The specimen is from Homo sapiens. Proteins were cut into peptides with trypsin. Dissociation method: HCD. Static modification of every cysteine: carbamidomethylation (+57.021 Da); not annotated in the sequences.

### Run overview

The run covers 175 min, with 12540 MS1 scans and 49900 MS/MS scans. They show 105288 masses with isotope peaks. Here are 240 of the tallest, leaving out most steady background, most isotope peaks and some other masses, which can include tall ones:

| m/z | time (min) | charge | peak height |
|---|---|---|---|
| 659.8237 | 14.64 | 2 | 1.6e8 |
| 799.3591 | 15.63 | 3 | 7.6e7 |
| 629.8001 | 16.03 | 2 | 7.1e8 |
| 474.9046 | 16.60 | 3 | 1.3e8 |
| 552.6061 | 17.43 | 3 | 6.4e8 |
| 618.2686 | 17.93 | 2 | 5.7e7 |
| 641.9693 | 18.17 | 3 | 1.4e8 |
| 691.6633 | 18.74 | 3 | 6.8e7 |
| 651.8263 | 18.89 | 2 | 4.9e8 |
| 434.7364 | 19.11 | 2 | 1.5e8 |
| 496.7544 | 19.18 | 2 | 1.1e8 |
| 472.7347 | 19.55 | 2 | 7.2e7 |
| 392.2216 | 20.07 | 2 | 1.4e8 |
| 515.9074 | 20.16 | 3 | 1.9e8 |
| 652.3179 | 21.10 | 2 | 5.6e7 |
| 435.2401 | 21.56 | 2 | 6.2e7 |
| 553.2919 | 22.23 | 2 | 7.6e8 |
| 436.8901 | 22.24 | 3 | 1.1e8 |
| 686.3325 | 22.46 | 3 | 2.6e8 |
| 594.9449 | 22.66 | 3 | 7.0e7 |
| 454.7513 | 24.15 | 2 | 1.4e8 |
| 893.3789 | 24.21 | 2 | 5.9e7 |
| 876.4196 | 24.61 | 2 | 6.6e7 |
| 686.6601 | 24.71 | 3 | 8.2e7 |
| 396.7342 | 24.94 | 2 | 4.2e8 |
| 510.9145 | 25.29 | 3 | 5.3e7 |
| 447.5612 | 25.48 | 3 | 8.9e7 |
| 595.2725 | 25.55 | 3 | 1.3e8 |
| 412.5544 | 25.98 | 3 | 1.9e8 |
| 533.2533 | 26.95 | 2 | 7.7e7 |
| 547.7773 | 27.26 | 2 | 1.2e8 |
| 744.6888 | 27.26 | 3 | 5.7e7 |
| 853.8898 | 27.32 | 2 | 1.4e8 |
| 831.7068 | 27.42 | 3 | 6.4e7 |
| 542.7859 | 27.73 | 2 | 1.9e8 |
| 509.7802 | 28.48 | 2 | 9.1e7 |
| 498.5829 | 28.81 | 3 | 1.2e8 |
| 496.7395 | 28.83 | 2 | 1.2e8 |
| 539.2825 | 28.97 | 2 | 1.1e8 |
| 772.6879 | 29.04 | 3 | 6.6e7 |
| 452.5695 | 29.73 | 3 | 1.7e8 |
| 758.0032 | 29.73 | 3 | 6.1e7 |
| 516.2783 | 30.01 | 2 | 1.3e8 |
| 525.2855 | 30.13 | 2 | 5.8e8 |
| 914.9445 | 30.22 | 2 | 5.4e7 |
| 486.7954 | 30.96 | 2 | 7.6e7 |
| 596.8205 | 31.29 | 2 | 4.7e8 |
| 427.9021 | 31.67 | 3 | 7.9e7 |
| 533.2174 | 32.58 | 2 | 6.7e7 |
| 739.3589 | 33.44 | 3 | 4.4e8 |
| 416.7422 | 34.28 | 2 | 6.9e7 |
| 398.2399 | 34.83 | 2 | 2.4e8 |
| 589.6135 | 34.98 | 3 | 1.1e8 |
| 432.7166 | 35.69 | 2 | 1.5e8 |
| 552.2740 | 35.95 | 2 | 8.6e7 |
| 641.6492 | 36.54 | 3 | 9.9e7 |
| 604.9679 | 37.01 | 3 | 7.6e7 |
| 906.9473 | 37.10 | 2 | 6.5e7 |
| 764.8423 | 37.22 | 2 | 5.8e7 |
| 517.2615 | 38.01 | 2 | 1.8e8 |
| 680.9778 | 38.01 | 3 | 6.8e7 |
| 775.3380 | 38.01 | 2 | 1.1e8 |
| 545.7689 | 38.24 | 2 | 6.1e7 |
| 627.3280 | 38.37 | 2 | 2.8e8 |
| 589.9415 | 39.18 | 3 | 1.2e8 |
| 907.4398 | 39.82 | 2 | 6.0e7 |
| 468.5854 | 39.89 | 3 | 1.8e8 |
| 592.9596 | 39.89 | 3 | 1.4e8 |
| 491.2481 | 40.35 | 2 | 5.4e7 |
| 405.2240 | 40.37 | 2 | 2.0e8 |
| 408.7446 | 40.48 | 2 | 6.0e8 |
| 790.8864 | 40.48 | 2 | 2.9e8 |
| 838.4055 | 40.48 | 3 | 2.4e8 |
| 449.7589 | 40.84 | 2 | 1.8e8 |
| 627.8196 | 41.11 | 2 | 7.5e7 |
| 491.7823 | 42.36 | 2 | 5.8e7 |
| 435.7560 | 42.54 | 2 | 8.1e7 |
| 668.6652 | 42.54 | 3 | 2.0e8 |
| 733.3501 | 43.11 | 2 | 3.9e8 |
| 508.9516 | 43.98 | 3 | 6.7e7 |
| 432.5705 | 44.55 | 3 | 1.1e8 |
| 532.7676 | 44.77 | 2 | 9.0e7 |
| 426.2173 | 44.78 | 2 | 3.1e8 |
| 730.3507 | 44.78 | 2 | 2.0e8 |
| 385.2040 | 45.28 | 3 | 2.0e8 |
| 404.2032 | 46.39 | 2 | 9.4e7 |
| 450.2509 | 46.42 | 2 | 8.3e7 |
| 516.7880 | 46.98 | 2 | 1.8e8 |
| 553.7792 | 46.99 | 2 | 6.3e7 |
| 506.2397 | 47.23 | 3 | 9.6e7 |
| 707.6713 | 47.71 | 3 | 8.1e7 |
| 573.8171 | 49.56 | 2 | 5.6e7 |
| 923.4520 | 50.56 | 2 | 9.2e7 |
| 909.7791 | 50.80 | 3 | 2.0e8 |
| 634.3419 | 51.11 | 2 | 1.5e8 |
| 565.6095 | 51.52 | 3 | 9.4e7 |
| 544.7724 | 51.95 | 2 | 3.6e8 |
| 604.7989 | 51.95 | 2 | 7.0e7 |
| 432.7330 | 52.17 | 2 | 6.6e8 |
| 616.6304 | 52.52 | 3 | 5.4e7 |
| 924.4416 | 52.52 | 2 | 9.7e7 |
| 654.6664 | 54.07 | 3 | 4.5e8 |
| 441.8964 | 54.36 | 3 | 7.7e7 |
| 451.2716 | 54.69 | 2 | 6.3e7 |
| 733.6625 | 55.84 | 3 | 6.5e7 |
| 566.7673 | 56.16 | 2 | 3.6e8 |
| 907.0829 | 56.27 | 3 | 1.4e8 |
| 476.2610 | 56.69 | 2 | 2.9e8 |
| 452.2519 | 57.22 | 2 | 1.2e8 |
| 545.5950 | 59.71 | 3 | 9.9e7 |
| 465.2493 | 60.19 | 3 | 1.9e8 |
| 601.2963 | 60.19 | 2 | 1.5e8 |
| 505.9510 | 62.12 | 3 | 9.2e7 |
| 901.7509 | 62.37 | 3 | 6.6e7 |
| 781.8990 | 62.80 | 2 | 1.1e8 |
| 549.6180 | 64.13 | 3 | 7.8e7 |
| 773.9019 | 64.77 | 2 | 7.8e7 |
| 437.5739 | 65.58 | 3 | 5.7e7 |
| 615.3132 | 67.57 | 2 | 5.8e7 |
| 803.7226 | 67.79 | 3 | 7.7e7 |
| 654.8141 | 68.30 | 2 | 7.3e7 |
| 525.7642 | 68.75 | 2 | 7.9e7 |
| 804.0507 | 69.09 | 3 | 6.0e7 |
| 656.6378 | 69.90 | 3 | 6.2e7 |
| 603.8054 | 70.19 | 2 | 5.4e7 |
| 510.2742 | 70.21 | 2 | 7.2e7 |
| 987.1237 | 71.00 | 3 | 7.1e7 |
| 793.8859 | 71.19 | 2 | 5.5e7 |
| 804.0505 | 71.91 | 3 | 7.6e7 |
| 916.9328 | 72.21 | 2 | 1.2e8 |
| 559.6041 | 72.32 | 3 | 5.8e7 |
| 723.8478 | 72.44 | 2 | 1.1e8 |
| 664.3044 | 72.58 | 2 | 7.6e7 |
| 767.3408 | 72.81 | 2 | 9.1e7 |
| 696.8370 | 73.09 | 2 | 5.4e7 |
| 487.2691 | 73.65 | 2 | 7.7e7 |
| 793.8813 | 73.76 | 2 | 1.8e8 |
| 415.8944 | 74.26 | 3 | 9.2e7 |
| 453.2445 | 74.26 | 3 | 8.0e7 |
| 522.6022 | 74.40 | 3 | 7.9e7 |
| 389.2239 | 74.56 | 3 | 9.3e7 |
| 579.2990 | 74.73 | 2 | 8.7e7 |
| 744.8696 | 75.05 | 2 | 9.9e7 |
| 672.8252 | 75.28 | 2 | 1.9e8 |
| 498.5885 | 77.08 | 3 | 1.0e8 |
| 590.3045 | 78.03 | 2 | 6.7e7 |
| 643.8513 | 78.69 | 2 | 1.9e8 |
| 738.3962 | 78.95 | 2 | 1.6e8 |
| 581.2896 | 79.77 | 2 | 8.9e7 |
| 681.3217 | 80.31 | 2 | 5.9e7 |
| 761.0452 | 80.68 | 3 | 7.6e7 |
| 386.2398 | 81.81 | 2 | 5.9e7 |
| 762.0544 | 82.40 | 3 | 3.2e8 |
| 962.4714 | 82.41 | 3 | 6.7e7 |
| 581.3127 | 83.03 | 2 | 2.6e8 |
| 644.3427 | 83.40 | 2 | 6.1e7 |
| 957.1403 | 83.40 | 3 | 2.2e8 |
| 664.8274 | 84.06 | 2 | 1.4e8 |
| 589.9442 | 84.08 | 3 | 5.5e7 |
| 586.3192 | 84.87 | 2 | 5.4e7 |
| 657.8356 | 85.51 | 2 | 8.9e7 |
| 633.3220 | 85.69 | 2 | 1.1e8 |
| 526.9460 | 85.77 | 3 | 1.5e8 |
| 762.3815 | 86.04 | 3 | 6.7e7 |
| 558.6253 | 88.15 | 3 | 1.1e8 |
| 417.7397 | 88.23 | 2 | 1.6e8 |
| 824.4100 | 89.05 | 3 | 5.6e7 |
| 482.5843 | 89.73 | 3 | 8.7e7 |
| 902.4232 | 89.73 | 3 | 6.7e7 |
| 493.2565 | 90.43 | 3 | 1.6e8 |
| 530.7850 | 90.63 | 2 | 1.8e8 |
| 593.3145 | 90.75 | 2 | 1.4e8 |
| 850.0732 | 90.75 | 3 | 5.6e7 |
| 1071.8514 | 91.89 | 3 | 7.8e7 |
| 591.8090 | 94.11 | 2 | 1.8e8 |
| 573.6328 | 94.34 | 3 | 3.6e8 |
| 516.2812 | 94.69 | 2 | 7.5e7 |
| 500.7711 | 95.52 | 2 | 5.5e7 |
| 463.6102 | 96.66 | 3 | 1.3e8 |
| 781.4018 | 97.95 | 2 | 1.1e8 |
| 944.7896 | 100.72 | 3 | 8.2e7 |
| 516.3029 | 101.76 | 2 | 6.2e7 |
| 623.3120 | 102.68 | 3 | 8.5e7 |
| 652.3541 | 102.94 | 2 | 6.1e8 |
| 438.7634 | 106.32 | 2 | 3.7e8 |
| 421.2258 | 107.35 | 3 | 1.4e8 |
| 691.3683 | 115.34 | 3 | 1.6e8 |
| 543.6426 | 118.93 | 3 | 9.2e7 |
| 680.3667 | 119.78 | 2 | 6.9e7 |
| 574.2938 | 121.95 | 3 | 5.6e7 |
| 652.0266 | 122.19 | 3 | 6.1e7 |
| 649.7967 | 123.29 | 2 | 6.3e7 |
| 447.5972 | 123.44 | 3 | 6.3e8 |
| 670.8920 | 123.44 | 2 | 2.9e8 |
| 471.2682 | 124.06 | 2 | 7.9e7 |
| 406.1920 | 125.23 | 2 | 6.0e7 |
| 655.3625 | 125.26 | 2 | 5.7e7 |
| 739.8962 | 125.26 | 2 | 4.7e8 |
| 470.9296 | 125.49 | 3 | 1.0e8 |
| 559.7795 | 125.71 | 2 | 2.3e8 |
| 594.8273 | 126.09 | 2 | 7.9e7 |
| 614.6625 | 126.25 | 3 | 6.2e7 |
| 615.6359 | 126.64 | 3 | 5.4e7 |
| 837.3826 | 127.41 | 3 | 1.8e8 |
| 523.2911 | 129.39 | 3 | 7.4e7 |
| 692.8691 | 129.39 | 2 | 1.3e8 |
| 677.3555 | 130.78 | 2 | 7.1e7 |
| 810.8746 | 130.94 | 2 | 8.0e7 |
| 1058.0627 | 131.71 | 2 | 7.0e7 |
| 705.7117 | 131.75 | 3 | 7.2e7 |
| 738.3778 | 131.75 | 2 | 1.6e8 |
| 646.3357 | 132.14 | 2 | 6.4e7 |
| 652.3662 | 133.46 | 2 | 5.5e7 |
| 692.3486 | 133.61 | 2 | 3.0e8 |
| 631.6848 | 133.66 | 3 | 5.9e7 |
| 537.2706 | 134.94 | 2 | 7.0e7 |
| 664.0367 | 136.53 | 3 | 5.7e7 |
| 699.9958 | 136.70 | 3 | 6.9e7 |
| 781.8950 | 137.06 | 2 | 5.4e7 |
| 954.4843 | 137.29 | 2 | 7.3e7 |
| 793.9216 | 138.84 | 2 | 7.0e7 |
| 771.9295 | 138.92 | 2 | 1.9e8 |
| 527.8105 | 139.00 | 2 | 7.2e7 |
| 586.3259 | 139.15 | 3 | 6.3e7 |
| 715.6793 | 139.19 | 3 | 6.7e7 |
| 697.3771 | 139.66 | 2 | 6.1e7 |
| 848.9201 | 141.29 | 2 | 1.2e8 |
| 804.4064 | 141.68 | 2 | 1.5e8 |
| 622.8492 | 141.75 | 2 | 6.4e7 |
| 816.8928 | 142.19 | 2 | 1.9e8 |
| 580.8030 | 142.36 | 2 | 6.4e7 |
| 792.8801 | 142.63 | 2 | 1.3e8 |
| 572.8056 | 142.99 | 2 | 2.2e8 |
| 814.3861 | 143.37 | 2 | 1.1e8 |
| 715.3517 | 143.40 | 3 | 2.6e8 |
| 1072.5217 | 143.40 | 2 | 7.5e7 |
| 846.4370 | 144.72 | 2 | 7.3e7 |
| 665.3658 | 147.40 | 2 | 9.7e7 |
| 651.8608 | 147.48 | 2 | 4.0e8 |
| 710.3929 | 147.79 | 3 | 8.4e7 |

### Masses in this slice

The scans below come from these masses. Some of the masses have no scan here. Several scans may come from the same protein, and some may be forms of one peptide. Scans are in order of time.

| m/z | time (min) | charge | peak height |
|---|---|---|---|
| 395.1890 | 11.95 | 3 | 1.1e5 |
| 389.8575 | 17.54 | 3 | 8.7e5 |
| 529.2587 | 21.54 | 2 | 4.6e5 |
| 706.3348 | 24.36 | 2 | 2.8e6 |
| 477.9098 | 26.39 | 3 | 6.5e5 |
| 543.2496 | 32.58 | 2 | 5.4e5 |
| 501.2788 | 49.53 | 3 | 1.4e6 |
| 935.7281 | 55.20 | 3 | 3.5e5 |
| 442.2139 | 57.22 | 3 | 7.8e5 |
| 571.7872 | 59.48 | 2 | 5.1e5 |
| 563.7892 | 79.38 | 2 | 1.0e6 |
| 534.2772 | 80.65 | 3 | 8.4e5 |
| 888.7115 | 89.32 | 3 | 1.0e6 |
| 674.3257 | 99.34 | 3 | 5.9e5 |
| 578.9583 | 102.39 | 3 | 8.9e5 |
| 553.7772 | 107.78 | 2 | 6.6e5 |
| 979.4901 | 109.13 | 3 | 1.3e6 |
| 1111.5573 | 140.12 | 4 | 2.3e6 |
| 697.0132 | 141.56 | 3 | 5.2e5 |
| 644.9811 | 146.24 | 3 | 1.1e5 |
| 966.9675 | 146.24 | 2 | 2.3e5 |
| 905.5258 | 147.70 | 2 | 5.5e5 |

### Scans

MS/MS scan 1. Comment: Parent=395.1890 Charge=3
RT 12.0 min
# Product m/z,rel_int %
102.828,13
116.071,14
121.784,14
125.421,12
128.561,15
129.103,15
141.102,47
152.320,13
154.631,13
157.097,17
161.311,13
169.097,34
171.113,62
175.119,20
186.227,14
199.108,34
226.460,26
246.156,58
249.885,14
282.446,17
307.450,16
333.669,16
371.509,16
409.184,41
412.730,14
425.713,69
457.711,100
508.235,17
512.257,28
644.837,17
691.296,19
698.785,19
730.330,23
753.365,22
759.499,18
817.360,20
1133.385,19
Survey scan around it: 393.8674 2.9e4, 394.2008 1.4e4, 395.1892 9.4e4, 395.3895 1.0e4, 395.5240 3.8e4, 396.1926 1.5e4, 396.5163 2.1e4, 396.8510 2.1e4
Ions assigned: y1 +R (175.12), y2 +A (246.16), y4 +HE (512.26), y6 +AM[Oxidation] (730.33), y7 +S (817.36), y7(2+) (409.18), y8(2+) +P (457.71), y9(2+) +T (508.24), y10(3+) +P (371.51), b2 +AP (169.10), y7-64 (753.37), y8-64(2+) (425.71), a2 (141.10), internal PT-28 (171.11), internal PT (199.11)
Potential peptides:
1. APTPSAM[Oxidation]HEAR | secure, 99%

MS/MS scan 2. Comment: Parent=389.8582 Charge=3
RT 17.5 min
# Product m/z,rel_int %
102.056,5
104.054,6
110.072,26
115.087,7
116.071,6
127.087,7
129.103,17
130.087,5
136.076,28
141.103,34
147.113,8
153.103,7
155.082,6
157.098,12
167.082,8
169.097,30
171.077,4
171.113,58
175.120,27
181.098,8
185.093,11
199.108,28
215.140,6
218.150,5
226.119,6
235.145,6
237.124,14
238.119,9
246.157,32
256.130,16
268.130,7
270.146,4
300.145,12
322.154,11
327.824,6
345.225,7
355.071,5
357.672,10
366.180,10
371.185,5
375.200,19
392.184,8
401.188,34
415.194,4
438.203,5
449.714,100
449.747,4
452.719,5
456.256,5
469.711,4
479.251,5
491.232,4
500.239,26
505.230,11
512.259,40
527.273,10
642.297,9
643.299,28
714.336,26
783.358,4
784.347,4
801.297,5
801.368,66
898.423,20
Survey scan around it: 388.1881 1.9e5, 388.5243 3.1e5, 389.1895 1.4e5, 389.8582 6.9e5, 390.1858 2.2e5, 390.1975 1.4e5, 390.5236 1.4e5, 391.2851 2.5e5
Compared with scan 1, the neutral mass is about 15.99 Da lighter. The peaks in common include scan 1's b2, y1, y2 and y4. Moved by the same mass, divided by the ion's charge: that scan's y6 to 714.34, y7 to 801.37, y7(2+) to 401.19, y8(2+) to 449.71, y9(2+) to 500.24.
Ions assigned: y1 +R (175.12), y2 +A (246.16), y3 +E (375.20), y4 +H (512.26), y5 +M (643.30), y5(2+) (322.15), y6 +A (714.34), y6(2+) (357.67), y7 +S (801.37), y7(2+) (401.19), y8 +P (898.42), y8(2+) (449.71), y8(3+) (300.15), y9(2+) +T (500.24), y10(3+) +P (366.18), b2 +AP (169.10), b3 +T (270.15), y7-18 (783.36), y7-17 (784.35), y7-18(2+) (392.18), y9-18(2+) (491.23), a2 (141.10), internal PS-28 (157.10), internal PS-18 (167.08), internal PT-28 (171.11), internal PT-18 (181.10), internal PS (185.09), internal PT (199.11), internal PSA-18 (238.12), internal PSA (256.13), immonium E (102.06), immonium M (104.05), immonium H (110.07)
Potential peptides:
1. APTPSAMHEAR | secure, 99%

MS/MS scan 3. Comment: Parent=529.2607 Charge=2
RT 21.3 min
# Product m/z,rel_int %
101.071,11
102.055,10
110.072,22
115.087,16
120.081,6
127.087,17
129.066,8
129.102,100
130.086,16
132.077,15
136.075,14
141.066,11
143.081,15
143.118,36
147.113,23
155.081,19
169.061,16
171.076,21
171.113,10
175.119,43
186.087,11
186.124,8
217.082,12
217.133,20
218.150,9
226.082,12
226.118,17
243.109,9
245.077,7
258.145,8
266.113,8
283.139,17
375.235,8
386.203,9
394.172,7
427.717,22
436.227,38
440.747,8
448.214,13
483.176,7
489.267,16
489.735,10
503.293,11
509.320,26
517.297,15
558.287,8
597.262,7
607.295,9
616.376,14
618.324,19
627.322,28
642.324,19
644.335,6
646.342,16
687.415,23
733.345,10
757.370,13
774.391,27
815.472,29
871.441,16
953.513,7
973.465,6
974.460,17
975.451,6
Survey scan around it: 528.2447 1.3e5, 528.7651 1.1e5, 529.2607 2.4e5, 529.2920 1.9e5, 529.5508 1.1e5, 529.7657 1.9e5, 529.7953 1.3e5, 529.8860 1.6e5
Ions assigned: y1 +K (147.11), y4 +LQE (517.30), y5 +E (646.34), y6 +Q (774.39), y7 +P (871.44), y7(2+) (436.23), y1-18 (129.10), y1-17 (130.09), y2-18 (258.15), y3-18 (386.20), y6-17 (757.37), y7-17(2+) (427.72), b2-18 (169.06), b3-18 (266.11), b4-18 (394.17), a1 (102.06), internal GPQ (283.14), immonium Q (101.07)
Potential peptides:
1. EGPQELQEK | secure, 99%

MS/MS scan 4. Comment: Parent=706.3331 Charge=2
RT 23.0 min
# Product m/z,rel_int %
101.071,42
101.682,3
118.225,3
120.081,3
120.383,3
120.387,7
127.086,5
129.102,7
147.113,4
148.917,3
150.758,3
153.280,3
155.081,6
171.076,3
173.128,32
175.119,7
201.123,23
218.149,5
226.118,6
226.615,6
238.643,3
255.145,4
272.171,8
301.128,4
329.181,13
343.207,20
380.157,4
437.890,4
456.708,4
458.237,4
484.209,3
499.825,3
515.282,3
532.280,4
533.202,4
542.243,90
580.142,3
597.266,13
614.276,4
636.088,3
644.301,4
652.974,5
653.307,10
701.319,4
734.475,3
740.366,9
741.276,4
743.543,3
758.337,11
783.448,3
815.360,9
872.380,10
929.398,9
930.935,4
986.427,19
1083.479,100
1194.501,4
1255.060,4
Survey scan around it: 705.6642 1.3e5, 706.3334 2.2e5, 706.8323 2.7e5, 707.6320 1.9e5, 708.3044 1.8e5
Ions assigned: y1 +R (175.12), y2 +P (272.17), y3 +A (343.21), y4 +D (458.24), y6 +GE (644.30), y7 +G (701.32), y8 +G (758.34), y9 +G (815.36), y10 +G (872.38), y11 +G (929.40), y12 +G (986.43), y13 +P (1083.48), y13(2+) (542.24), b2 +SL (201.12), b3 +Q (329.18), y2-17 (255.15), y14-17 (1194.50), y14-18(2+) (597.27), a2 (173.13), internal PG-28 (127.09), internal PG (155.08), internal QP (226.12), immonium Q (101.07)
Potential peptides:
1. SLQPGGGGGGGEDAPR | secure, 99%

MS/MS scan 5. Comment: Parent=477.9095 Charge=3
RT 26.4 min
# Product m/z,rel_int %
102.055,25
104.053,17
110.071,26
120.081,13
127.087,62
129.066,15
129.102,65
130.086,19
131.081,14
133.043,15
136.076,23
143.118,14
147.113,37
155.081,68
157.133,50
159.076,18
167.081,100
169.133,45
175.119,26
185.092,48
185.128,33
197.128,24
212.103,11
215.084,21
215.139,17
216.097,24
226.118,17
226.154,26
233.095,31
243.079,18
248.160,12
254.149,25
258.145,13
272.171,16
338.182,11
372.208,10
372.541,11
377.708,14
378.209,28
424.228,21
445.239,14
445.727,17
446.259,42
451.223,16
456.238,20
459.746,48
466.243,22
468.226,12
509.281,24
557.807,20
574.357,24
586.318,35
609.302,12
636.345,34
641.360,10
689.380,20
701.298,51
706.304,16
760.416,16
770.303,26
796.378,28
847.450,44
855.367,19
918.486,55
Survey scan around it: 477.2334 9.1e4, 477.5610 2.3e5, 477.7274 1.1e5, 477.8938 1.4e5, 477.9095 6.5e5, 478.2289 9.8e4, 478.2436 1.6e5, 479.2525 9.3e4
Ions assigned: y1 +K (147.11), y2 +T (248.16), y4 +PT (446.26), y5 +K (574.36), y6 +D (689.38), y7 +A (760.42), y8 +S (847.45), y8(2+) (424.23), y9 +A (918.49), y9(2+) (459.75), y10(2+) +V (509.28), y11(2+) +P (557.81), y11(3+) (372.21), y12(2+) +G (586.32), y1-18 (129.10), y1-17 (130.09), b2-18 (243.08), a1 (102.06), a2 (233.10), internal GPV (254.15), internal VAS (258.15), immonium M (104.05), y11(3+)+i (372.54)
Potential peptides:
1. EMGPVASADKPTTK | secure, 99%

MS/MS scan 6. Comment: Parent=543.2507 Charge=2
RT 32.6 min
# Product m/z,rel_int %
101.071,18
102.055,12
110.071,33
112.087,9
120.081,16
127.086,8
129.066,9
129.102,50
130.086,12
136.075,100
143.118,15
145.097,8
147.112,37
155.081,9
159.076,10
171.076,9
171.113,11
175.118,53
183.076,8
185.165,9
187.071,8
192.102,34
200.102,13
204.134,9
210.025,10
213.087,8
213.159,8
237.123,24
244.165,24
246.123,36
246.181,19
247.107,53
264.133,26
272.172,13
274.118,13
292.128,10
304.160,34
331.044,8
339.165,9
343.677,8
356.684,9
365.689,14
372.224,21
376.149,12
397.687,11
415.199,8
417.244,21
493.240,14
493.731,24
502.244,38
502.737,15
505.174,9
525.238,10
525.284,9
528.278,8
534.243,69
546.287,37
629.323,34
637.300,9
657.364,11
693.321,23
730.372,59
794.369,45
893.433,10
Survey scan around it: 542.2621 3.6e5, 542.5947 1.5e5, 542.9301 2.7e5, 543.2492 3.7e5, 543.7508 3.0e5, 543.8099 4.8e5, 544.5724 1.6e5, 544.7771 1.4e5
Ions assigned: y1 +R (175.12), y2 +E (304.16), y3 +L (417.24), y4 +E (546.29), y5 +M[Oxidation] (693.32), y6 +T (794.37), y6(2+) (397.69), b2 +QY (292.13), y4-18 (528.28), y5-64 (629.32), y6-64 (730.37), y6-64(2+) (365.69), y7-64 (893.43), b2-18 (274.12), b3-17 (376.15), a1 (101.07), a2 (264.13), precursor-18(2+) (534.24), immonium E (102.06), immonium R-17 (112.09), immonium Y (136.08)
Potential peptides:
1. QYTM[Oxidation]ELER | secure, 99%

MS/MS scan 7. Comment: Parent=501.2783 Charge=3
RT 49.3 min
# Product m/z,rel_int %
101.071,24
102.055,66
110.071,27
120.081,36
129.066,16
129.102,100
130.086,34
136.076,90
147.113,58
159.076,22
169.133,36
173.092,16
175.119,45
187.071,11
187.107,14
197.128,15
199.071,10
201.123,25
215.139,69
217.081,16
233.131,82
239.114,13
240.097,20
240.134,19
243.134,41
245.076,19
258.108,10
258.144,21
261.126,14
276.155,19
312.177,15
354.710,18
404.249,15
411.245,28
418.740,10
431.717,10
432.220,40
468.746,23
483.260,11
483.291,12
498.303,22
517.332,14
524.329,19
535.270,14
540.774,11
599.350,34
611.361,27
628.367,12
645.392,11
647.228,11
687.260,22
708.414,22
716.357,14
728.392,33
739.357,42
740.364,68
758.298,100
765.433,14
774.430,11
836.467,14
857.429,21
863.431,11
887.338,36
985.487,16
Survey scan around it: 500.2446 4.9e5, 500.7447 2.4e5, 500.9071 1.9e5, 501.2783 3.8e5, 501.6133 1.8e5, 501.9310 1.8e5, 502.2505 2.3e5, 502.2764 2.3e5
Ions assigned: y1 +K (147.11), y2 +E (276.16), y3 +K (404.25), y4 +L (517.33), y5 +Q (645.39), y6 +E (774.43), b4 (498.30), b5 +T (599.35), b6 +E (728.39), b7 +E (857.43), b8 +Q (985.49), y1-18 (129.10), y1-17 (130.09), y2-18 (258.14), y5-17 (628.37), immonium Q (101.07), immonium E (102.06)
Potential peptides:
1. IRLDTEEQLKEK | secure, 99%

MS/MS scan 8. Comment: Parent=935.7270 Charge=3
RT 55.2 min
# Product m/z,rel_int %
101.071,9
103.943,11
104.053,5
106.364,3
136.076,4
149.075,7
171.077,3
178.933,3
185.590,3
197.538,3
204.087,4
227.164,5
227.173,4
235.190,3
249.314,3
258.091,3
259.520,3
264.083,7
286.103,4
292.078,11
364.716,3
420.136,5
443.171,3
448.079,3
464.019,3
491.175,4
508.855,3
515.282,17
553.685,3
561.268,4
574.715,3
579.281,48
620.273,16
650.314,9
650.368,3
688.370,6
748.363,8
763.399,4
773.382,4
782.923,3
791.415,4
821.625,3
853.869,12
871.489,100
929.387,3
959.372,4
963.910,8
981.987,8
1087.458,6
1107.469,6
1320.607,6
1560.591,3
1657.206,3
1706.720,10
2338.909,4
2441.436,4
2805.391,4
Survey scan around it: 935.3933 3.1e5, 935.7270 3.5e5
Ions assigned: y5 (620.27), y6 +K (748.36), y12 (1320.61), y15 +PCE (1706.72), y15(2+) (853.87), y17(2+) +GY (963.91), b2 +MC (292.08), b3 +Q (420.14), b4 +A (491.18), a2 (264.08), precursor-18(3+) (929.39), immonium Q (101.07), immonium M (104.05), immonium Y (136.08)
Potential peptides:
1. MCQATGTQGYPCEGTGEEVKPCSEK at M+1 | probable, 85%
2. other | outside chance, 15%

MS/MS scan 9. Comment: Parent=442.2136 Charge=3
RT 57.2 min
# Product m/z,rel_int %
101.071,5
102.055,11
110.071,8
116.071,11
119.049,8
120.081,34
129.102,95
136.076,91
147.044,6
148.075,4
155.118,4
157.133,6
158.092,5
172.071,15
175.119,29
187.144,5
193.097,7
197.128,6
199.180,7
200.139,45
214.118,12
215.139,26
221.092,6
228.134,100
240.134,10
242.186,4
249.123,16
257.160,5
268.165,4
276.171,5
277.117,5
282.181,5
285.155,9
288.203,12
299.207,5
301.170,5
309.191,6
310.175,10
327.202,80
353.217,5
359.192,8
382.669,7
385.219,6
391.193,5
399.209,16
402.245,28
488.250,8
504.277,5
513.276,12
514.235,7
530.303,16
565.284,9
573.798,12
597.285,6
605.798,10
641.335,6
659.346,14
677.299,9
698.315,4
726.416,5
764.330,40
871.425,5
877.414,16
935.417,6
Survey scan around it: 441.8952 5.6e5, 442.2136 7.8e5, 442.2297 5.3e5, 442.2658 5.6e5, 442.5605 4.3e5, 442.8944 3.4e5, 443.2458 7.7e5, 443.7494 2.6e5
Ions assigned: y1 +R (175.12), y3 +HS (399.21), y4 +D (514.24), y5 +Y (677.30), y6 +S (764.33), y6(2+) (382.67), y7 +I (877.41), b2 +YG (221.09), y1-17 (158.09), a2 (193.10), internal GNI (285.16), immonium H (110.07), immonium Y (136.08)
Potential peptides:
1. YGNIISYDHSR | secure, 99%

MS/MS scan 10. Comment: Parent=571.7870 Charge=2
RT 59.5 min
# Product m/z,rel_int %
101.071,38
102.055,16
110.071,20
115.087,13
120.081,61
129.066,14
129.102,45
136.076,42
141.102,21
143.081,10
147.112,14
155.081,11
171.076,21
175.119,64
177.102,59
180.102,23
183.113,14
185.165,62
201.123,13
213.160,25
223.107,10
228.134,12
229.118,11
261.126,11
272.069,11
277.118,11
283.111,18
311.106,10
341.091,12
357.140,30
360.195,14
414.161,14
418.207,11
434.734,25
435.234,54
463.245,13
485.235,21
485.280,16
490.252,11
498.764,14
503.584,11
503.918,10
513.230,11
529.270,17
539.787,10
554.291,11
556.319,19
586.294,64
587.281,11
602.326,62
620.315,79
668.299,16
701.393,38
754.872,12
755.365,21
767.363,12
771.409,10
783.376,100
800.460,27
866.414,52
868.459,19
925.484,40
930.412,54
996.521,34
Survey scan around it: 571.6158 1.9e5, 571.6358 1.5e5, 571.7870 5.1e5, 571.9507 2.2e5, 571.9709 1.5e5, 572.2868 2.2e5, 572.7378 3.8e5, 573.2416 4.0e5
Ions assigned: y1 +R (175.12), y3 +PY (435.23), y5 +GQ (620.32), y6 +Y (783.38), y7 +M[Oxidation] (930.41), b2 +VL (213.16), b3 +M[Oxidation] (360.20), y3-17 (418.21), y7-64 (866.41), a2 (185.17), precursor-64(2+) (539.79), immonium Q (101.07), immonium Y (136.08)
Potential peptides:
1. VLM[Oxidation]YGQPYR | secure, 99%

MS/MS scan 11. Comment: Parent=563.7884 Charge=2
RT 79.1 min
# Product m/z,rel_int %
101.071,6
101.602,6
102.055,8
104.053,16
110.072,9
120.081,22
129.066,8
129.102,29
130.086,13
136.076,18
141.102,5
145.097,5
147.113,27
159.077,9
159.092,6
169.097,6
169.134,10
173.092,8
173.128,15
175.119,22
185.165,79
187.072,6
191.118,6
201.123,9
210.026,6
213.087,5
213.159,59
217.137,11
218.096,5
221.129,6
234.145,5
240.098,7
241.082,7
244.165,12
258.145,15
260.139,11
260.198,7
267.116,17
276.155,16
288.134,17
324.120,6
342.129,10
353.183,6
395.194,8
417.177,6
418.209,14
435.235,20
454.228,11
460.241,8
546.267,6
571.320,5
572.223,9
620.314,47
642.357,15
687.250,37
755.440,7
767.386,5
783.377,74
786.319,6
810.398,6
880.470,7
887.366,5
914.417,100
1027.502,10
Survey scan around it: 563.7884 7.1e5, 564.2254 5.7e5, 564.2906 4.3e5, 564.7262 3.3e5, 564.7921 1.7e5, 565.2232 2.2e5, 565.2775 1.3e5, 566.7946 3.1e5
Against scan 10, the neutral mass is about 16.00 Da lighter. Shared peaks include that scan's b2, y1, y3, y5 and y6. Moved by the same mass: scan 10's y7 to 914.42.
Ions assigned: y1 +R (175.12), y3 +PY (435.24), y5 +GQ (620.31), y6 +Y (783.38), y7 +M (914.42), y8 +L (1027.50), b2 +VL (213.16), y3-17 (418.21), a2 (185.17), immonium Q (101.07), immonium M (104.05), immonium Y (136.08)
Potential peptides:
1. VLMYGQPYR | secure, 99%

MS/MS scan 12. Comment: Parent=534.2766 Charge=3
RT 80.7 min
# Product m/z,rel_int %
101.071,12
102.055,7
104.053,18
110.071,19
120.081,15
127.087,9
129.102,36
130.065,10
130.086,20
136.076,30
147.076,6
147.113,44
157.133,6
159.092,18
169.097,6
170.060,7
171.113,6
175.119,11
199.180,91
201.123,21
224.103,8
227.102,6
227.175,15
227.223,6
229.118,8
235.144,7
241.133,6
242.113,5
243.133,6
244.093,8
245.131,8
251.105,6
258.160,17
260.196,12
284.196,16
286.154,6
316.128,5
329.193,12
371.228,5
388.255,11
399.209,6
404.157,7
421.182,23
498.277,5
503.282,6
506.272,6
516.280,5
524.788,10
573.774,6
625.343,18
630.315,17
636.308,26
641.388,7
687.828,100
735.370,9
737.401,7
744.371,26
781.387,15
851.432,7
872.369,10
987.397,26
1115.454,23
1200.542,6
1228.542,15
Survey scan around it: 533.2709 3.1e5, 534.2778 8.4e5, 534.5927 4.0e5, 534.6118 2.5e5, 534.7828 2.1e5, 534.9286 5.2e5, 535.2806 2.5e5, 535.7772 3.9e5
Ions assigned: y1 +K (147.11), y2 +L (260.20), y3 +Q (388.26), y4 +D (503.28), y9(2+) (573.77), y10(2+) +I (630.32), y11(2+) +D (687.83), y12(2+) +I (744.37), b2 +LI (227.18), y1-18 (129.10), y1-17 (130.09), y3-17 (371.23), y12-18(2+) (735.37), a2 (199.18), immonium Q (101.07), immonium E (102.06)
Potential peptides:
1. LIDIERDNEDQLK | secure, 99%

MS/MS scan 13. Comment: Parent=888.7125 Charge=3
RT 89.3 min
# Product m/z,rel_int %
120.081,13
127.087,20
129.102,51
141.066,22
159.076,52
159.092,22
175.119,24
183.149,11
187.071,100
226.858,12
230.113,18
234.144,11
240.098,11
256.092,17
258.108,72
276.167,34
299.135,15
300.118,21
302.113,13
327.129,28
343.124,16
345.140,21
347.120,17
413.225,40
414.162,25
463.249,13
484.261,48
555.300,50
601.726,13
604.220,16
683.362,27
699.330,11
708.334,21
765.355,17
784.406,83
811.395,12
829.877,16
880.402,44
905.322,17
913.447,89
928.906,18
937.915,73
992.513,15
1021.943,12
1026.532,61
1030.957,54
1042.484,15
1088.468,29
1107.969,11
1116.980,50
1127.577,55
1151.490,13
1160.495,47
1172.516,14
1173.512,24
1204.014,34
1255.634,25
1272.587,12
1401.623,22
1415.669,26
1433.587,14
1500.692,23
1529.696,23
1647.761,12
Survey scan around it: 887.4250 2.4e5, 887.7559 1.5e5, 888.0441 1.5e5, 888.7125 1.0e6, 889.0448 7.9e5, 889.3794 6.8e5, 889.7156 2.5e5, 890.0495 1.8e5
Ions assigned: y1 +R (175.12), y2 +T (276.17), y3 +H (413.23), y4 +A (484.26), y5 +A (555.30), y6 +Q (683.36), y7 +T (784.41), y8 +E (913.45), y9 +L (1026.53), y10 +T (1127.58), y11 +Q (1255.63), y12 +C (1415.67), y12(2+) (708.33), y13 +N (1529.70), y13(2+) (765.36), y14(2+) +E (829.88), y15(2+) +T (880.40), y16(2+) +D (937.92), y17(2+) +W (1030.96), y18(2+) +D (1088.47), y19(2+) +G (1116.98), y20(2+) +S (1160.50), y21(2+) +S (1204.01), b2 +AD (187.07), b3 +A (258.11), b4 +S (345.14), b7 +SGD (604.22), b9 +WD (905.32), y12-18(2+) (699.33), y16-18(2+) (928.91), y17-18(2+) (1021.94), y19-18(2+) (1107.97), y20-18(2+) (1151.49), b3-18 (240.10), b4-18 (327.13), b5-18 (414.16), a2 (159.08), a3 (230.11), internal DW (302.11), internal SSGD (347.12), immonium W (159.09)
Potential peptides:
1. ADASSGDWDTENCQTLETQAAHTR | secure, 99%

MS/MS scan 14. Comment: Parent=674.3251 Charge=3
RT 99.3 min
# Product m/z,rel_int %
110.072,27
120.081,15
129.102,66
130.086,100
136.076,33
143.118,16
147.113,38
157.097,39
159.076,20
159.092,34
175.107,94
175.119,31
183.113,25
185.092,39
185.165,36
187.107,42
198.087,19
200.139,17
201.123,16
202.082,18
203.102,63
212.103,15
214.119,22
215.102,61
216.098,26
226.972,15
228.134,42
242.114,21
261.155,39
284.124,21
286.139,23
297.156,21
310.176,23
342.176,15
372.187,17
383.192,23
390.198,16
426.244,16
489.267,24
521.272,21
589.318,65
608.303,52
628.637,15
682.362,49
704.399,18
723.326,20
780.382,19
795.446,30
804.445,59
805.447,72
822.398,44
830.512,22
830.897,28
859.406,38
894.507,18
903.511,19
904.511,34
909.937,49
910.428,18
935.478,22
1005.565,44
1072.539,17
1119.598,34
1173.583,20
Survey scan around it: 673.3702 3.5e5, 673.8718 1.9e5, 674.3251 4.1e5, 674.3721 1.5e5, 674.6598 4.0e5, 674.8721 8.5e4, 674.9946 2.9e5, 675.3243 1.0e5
Ions assigned: y1 +K (147.11), y2 +Y (310.18), y4 +PN (521.27), y5 +S (608.30), y6 +D (723.33), y7 +V (822.40), y8 +I (935.48), y9 +H (1072.54), y10 +T (1173.58), y13(2+) +WAE (780.38), y14(2+) +T (830.90), y15(2+) +G (859.41), y16(2+) +T (909.94), b2 +TT (203.10), y1-18 (129.10), y1-17 (130.09), b2-18 (185.09), b3-18 (286.14), a2 (175.11), immonium H (110.07), immonium Y (136.08), immonium W (159.09)
Potential peptides:
1. TTTGTWAETHIVDSPNYK | secure, 99%
Apparently also in the isolation window: AGVNTVTTLVENK (2+), giving b3 (228.13), y2 (261.16), b4 (342.18), y3 (390.20), y4 (489.27), y7 (804.45), y8 (903.51)

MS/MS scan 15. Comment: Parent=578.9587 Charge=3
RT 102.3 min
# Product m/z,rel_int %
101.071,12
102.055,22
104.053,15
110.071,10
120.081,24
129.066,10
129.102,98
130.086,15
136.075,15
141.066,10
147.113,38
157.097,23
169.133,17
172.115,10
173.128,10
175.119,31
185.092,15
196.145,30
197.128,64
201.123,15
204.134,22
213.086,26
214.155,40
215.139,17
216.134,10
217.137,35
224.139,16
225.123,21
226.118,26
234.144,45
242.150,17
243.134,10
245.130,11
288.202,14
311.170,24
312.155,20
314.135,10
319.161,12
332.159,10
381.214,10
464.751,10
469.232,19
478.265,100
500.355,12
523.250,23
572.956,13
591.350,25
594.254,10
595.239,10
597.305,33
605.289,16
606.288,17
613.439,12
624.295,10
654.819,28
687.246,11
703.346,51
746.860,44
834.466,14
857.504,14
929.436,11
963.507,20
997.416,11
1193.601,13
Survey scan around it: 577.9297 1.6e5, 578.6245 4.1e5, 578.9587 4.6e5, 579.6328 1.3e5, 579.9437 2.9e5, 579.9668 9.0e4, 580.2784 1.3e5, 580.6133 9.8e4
Ions assigned: y1 +K (147.11), y2 +S (234.14), y3 +F (381.21), y4 +P (478.27), y5 +L (591.35), y7 +DK (834.47), y8 +E (963.51), y10 +TE (1193.60), y10(2+) (597.31), y11(2+) +D (654.82), y12(2+) +P (703.35), y12(3+) (469.23), y13(2+) +S (746.86), b2 +QL (242.15), y1-18 (129.10), y1-17 (130.09), y2-18 (216.13), b2-18 (224.14), b2-17 (225.12), b3-18 (311.17), b3-17 (312.16), b5-18 (523.25), b6-18 (624.30), b9-18 (997.42), a1 (101.07), a2 (214.16), internal SP-28 (157.10), internal LS-28 (173.13), internal SP (185.09), internal LS (201.12), internal PD (213.09), internal PF (245.13), internal PDT (314.14), internal PFS (332.16), internal PDTEED (687.25), immonium E (102.06), immonium F (120.08)
Potential peptides:
1. QLSPDTEEDKLPFSK at M+1 | secure, 99%

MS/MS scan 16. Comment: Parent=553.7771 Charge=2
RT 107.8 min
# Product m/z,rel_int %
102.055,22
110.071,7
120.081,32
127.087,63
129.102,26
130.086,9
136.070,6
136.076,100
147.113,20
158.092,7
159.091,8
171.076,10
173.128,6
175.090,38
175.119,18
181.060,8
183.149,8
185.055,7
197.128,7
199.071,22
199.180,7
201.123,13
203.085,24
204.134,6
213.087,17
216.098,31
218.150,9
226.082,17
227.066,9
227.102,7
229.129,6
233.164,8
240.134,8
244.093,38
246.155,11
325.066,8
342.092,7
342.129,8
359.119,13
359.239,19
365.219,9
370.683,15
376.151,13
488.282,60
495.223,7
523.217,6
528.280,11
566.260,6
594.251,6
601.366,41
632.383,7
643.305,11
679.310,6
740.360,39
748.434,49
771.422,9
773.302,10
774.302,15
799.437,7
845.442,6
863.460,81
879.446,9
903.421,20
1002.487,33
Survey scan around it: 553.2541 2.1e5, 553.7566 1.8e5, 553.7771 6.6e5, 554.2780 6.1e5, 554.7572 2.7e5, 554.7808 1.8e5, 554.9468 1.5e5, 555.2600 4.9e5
Ions assigned: y1 +R (175.12), y2 +A (246.16), y3 +I (359.24), y4 +E (488.28), y5 +I (601.37), y6 +F (748.43), y7 +D (863.46), b2 +NE (244.09), b3 +D (359.12), y1-17 (158.09), y2-17 (229.13), y7-18 (845.44), b2-18 (226.08), b2-17 (227.07), b3-17 (342.09), a2 (216.10), immonium E (102.06), immonium F (120.08)
Potential peptides:
1. NEDFIEIAR | secure, 99%

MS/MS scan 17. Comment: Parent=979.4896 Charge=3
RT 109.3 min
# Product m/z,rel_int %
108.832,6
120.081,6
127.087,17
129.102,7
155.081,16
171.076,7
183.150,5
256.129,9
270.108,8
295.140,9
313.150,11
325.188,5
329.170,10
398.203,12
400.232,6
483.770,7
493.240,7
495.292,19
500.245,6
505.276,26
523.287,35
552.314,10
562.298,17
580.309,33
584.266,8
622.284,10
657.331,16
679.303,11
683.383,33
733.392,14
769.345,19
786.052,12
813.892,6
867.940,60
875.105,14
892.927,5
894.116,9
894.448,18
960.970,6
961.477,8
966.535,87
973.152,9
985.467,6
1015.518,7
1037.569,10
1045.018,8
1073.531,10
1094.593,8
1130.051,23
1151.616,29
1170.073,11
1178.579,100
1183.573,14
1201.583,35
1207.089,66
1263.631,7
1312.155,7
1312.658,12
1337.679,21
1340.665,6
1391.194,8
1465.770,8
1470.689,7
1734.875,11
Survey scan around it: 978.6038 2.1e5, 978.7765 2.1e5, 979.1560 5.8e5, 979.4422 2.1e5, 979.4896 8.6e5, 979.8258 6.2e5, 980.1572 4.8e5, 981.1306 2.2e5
Ions assigned: no assignments
Potential peptides: not identified

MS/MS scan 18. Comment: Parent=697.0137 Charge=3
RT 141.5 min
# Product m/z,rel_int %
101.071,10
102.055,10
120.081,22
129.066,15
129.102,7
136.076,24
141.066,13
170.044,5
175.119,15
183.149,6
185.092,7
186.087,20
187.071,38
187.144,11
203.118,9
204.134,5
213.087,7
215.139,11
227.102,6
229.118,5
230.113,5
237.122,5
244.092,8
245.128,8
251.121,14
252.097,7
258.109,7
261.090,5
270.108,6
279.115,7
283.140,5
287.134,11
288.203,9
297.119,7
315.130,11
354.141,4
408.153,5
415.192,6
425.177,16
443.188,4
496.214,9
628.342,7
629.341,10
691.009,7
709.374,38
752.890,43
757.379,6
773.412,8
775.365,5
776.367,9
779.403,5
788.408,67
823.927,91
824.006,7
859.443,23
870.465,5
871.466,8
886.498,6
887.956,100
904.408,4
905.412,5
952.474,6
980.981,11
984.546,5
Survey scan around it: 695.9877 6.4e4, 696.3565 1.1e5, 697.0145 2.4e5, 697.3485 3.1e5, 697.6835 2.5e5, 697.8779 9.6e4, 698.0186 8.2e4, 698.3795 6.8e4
Ions assigned: y1 +R (175.12), y12(2+) (709.37), y13(2+) +S (752.89), y14(2+) +A (788.41), y15(2+) +A (823.93), y16(2+) +A (859.44), y17(2+) +G (887.96), y18(2+) +E (952.47), y19(2+) +G (980.98), b2 +GA (129.07), b3 +G (186.09), b4 +E (315.13), b6 +GA (443.19), y14-18(2+) (779.40), b4-18 (297.12), b5-18 (354.14), b6-18 (425.18), b7-18 (496.21), a2 (101.07), a4 (287.13), a6 (415.19), precursor-18(3+) (691.01), internal SP (185.09), internal GE (187.07), internal PE (227.10), internal AAS (230.11), internal GEG (244.09), internal AGE (258.11), immonium E (102.06), immonium F (120.08)
Potential peptides:
1. GAGEGAAASPELSALEEAFRR | probable, 90%

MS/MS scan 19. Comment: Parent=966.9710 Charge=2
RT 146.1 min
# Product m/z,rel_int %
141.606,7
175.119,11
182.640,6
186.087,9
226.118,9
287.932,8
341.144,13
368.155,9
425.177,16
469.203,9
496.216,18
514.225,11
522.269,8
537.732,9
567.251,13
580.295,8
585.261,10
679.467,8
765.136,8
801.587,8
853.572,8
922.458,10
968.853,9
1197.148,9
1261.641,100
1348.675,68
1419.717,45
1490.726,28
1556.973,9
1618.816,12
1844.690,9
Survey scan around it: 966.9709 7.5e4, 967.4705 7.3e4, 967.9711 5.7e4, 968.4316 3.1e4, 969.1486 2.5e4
Ions assigned: y1 +R (175.12), y4 +EAF (522.27), y8 (922.46), y11 +PEL (1261.64), y12 +S (1348.68), y13 +A (1419.72), y16 +GAA (1618.82), b3 +GAG (186.09), b7 (514.23), b8 +A (585.26), b6-18 (425.18), b7-18 (496.22), b8-18 (567.25)
Potential peptides:
1. GAGEGAAASPELSALEEAFR | probable, 90%

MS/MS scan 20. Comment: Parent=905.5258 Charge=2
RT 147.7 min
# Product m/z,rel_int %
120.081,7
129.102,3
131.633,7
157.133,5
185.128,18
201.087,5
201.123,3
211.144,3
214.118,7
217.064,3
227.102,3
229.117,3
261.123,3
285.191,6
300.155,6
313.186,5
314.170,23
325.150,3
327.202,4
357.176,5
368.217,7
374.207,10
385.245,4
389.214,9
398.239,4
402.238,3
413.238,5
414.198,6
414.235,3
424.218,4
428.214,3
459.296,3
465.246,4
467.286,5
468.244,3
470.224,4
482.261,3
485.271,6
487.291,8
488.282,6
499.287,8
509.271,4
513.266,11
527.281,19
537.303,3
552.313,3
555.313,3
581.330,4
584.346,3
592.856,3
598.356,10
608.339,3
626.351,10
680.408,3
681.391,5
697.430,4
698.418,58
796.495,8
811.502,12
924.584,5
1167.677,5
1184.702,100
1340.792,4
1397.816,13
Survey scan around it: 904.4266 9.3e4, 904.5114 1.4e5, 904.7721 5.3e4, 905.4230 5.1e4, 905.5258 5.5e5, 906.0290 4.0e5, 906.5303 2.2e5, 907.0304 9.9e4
Ions assigned: y3 +NQK (389.21), y4 +V (488.28), y6 +PL (698.42), y7 +L (811.50), y8 +L (924.58), y10 +PY (1184.70), y10(2+) (592.86), y12 +GV (1340.79), y13 +G (1397.82), b2 +IA (185.13), b3 +E (314.17), b4 +V (413.24), b6 +GG (527.28), b7 +V (626.35), y1-18 (129.10), y6-17 (681.39), y10-17 (1167.68), b6-18 (509.27), b7-18 (608.34), a2 (157.13), a4 (385.25), a6 (499.29), a7 (598.36), internal AE (201.09), internal EV-28 (201.12), internal LP (211.14), internal VN (214.12), internal EV (229.12), internal PY (261.12), internal AEV (300.16), internal VGGV (313.19), internal LVN (327.20), internal AEVG (357.18), internal PYL (374.21), internal PYLL (487.29), internal PLVNQ (552.31), internal PYLLP (584.35), internal PYLLPL (697.43)
Potential peptides:
1. IAEVGGVPYLLPLVNQK | secure, 99%

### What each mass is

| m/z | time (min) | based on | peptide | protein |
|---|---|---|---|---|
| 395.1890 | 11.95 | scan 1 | APTPSAM[Oxidation]HEAR | PNPT1 |
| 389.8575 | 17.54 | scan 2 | APTPSAMHEAR | PNPT1 |
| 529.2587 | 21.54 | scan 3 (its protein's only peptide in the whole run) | EGPQELQEK | EMILIN2 (rests on one peptide) |
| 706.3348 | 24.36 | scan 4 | SLQPGGGGGGGEDAPR | ADGRB2 |
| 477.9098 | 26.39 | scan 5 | EMGPVASADKPTTK | PTPRT |
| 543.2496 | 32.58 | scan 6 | QYTM[Oxidation]ELER | OGT |
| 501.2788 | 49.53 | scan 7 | IRLDTEEQLKEK | PNPT1 |
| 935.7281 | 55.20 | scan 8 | MCQATGTQGYPCEGTGEEVKPCSEK at M+1 | ADGRB2 |
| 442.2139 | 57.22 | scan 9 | YGNIISYDHSR | PTPRT |
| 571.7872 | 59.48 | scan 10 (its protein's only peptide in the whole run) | VLM[Oxidation]YGQPYR | BSCL2 (rests on one peptide) |
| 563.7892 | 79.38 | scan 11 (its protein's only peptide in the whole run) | VLMYGQPYR | BSCL2 (rests on one peptide) |
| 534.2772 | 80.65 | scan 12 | LIDIERDNEDQLK | KSR2 |
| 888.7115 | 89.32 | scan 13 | ADASSGDWDTENCQTLETQAAHTR | ADGRB2 |
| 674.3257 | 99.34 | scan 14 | TTTGTWAETHIVDSPNYK | PTPRT |
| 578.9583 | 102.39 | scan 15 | QLSPDTEEDKLPFSK at M+1 | KSR2 |
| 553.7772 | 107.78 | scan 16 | NEDFIEIAR | SYNJ1 |
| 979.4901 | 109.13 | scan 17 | unlabelled | - |
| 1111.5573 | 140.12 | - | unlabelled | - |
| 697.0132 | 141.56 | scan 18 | GAGEGAAASPELSALEEAFRR | TPPP |
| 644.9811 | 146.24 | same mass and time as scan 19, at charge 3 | GAGEGAAASPELSALEEAFR | TPPP |
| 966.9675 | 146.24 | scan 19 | GAGEGAAASPELSALEEAFR | TPPP |
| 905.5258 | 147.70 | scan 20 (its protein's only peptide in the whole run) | IAEVGGVPYLLPLVNQK | C11orf54 (rests on one peptide) |

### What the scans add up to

- Scans 1, 2 and 7: 2 peptides of Polyribonucleotide nucleotidyltransferase 1, mitochondrial (PNPT1, Q8TCS8). These scans cover residues 316-327 and 651-661 of its 783 residues.
- Scans 4, 8 and 13: 3 peptides of Adhesion G protein-coupled receptor B2 (ADGRB2, O60241). These scans cover residues 501-525, 882-905 and 1360-1375 of its 1585 residues.
- Scans 5, 9 and 14: 3 peptides of Receptor-type tyrosine-protein phosphatase T (PTPRT, O14522). These scans cover residues 329-346, 797-810 and 918-928 of its 1441 residues.
- Scans 12 and 15: 2 peptides of Kinase suppressor of Ras 2 (KSR2, Q6VAB6). These scans cover residues 693-705 and 839-853 of its 950 residues.
- Scans 18 and 19: 2 peptides of Tubulin polymerization-promoting protein (TPPP, O94811). These scans cover residues 37-57 of its 219 residues.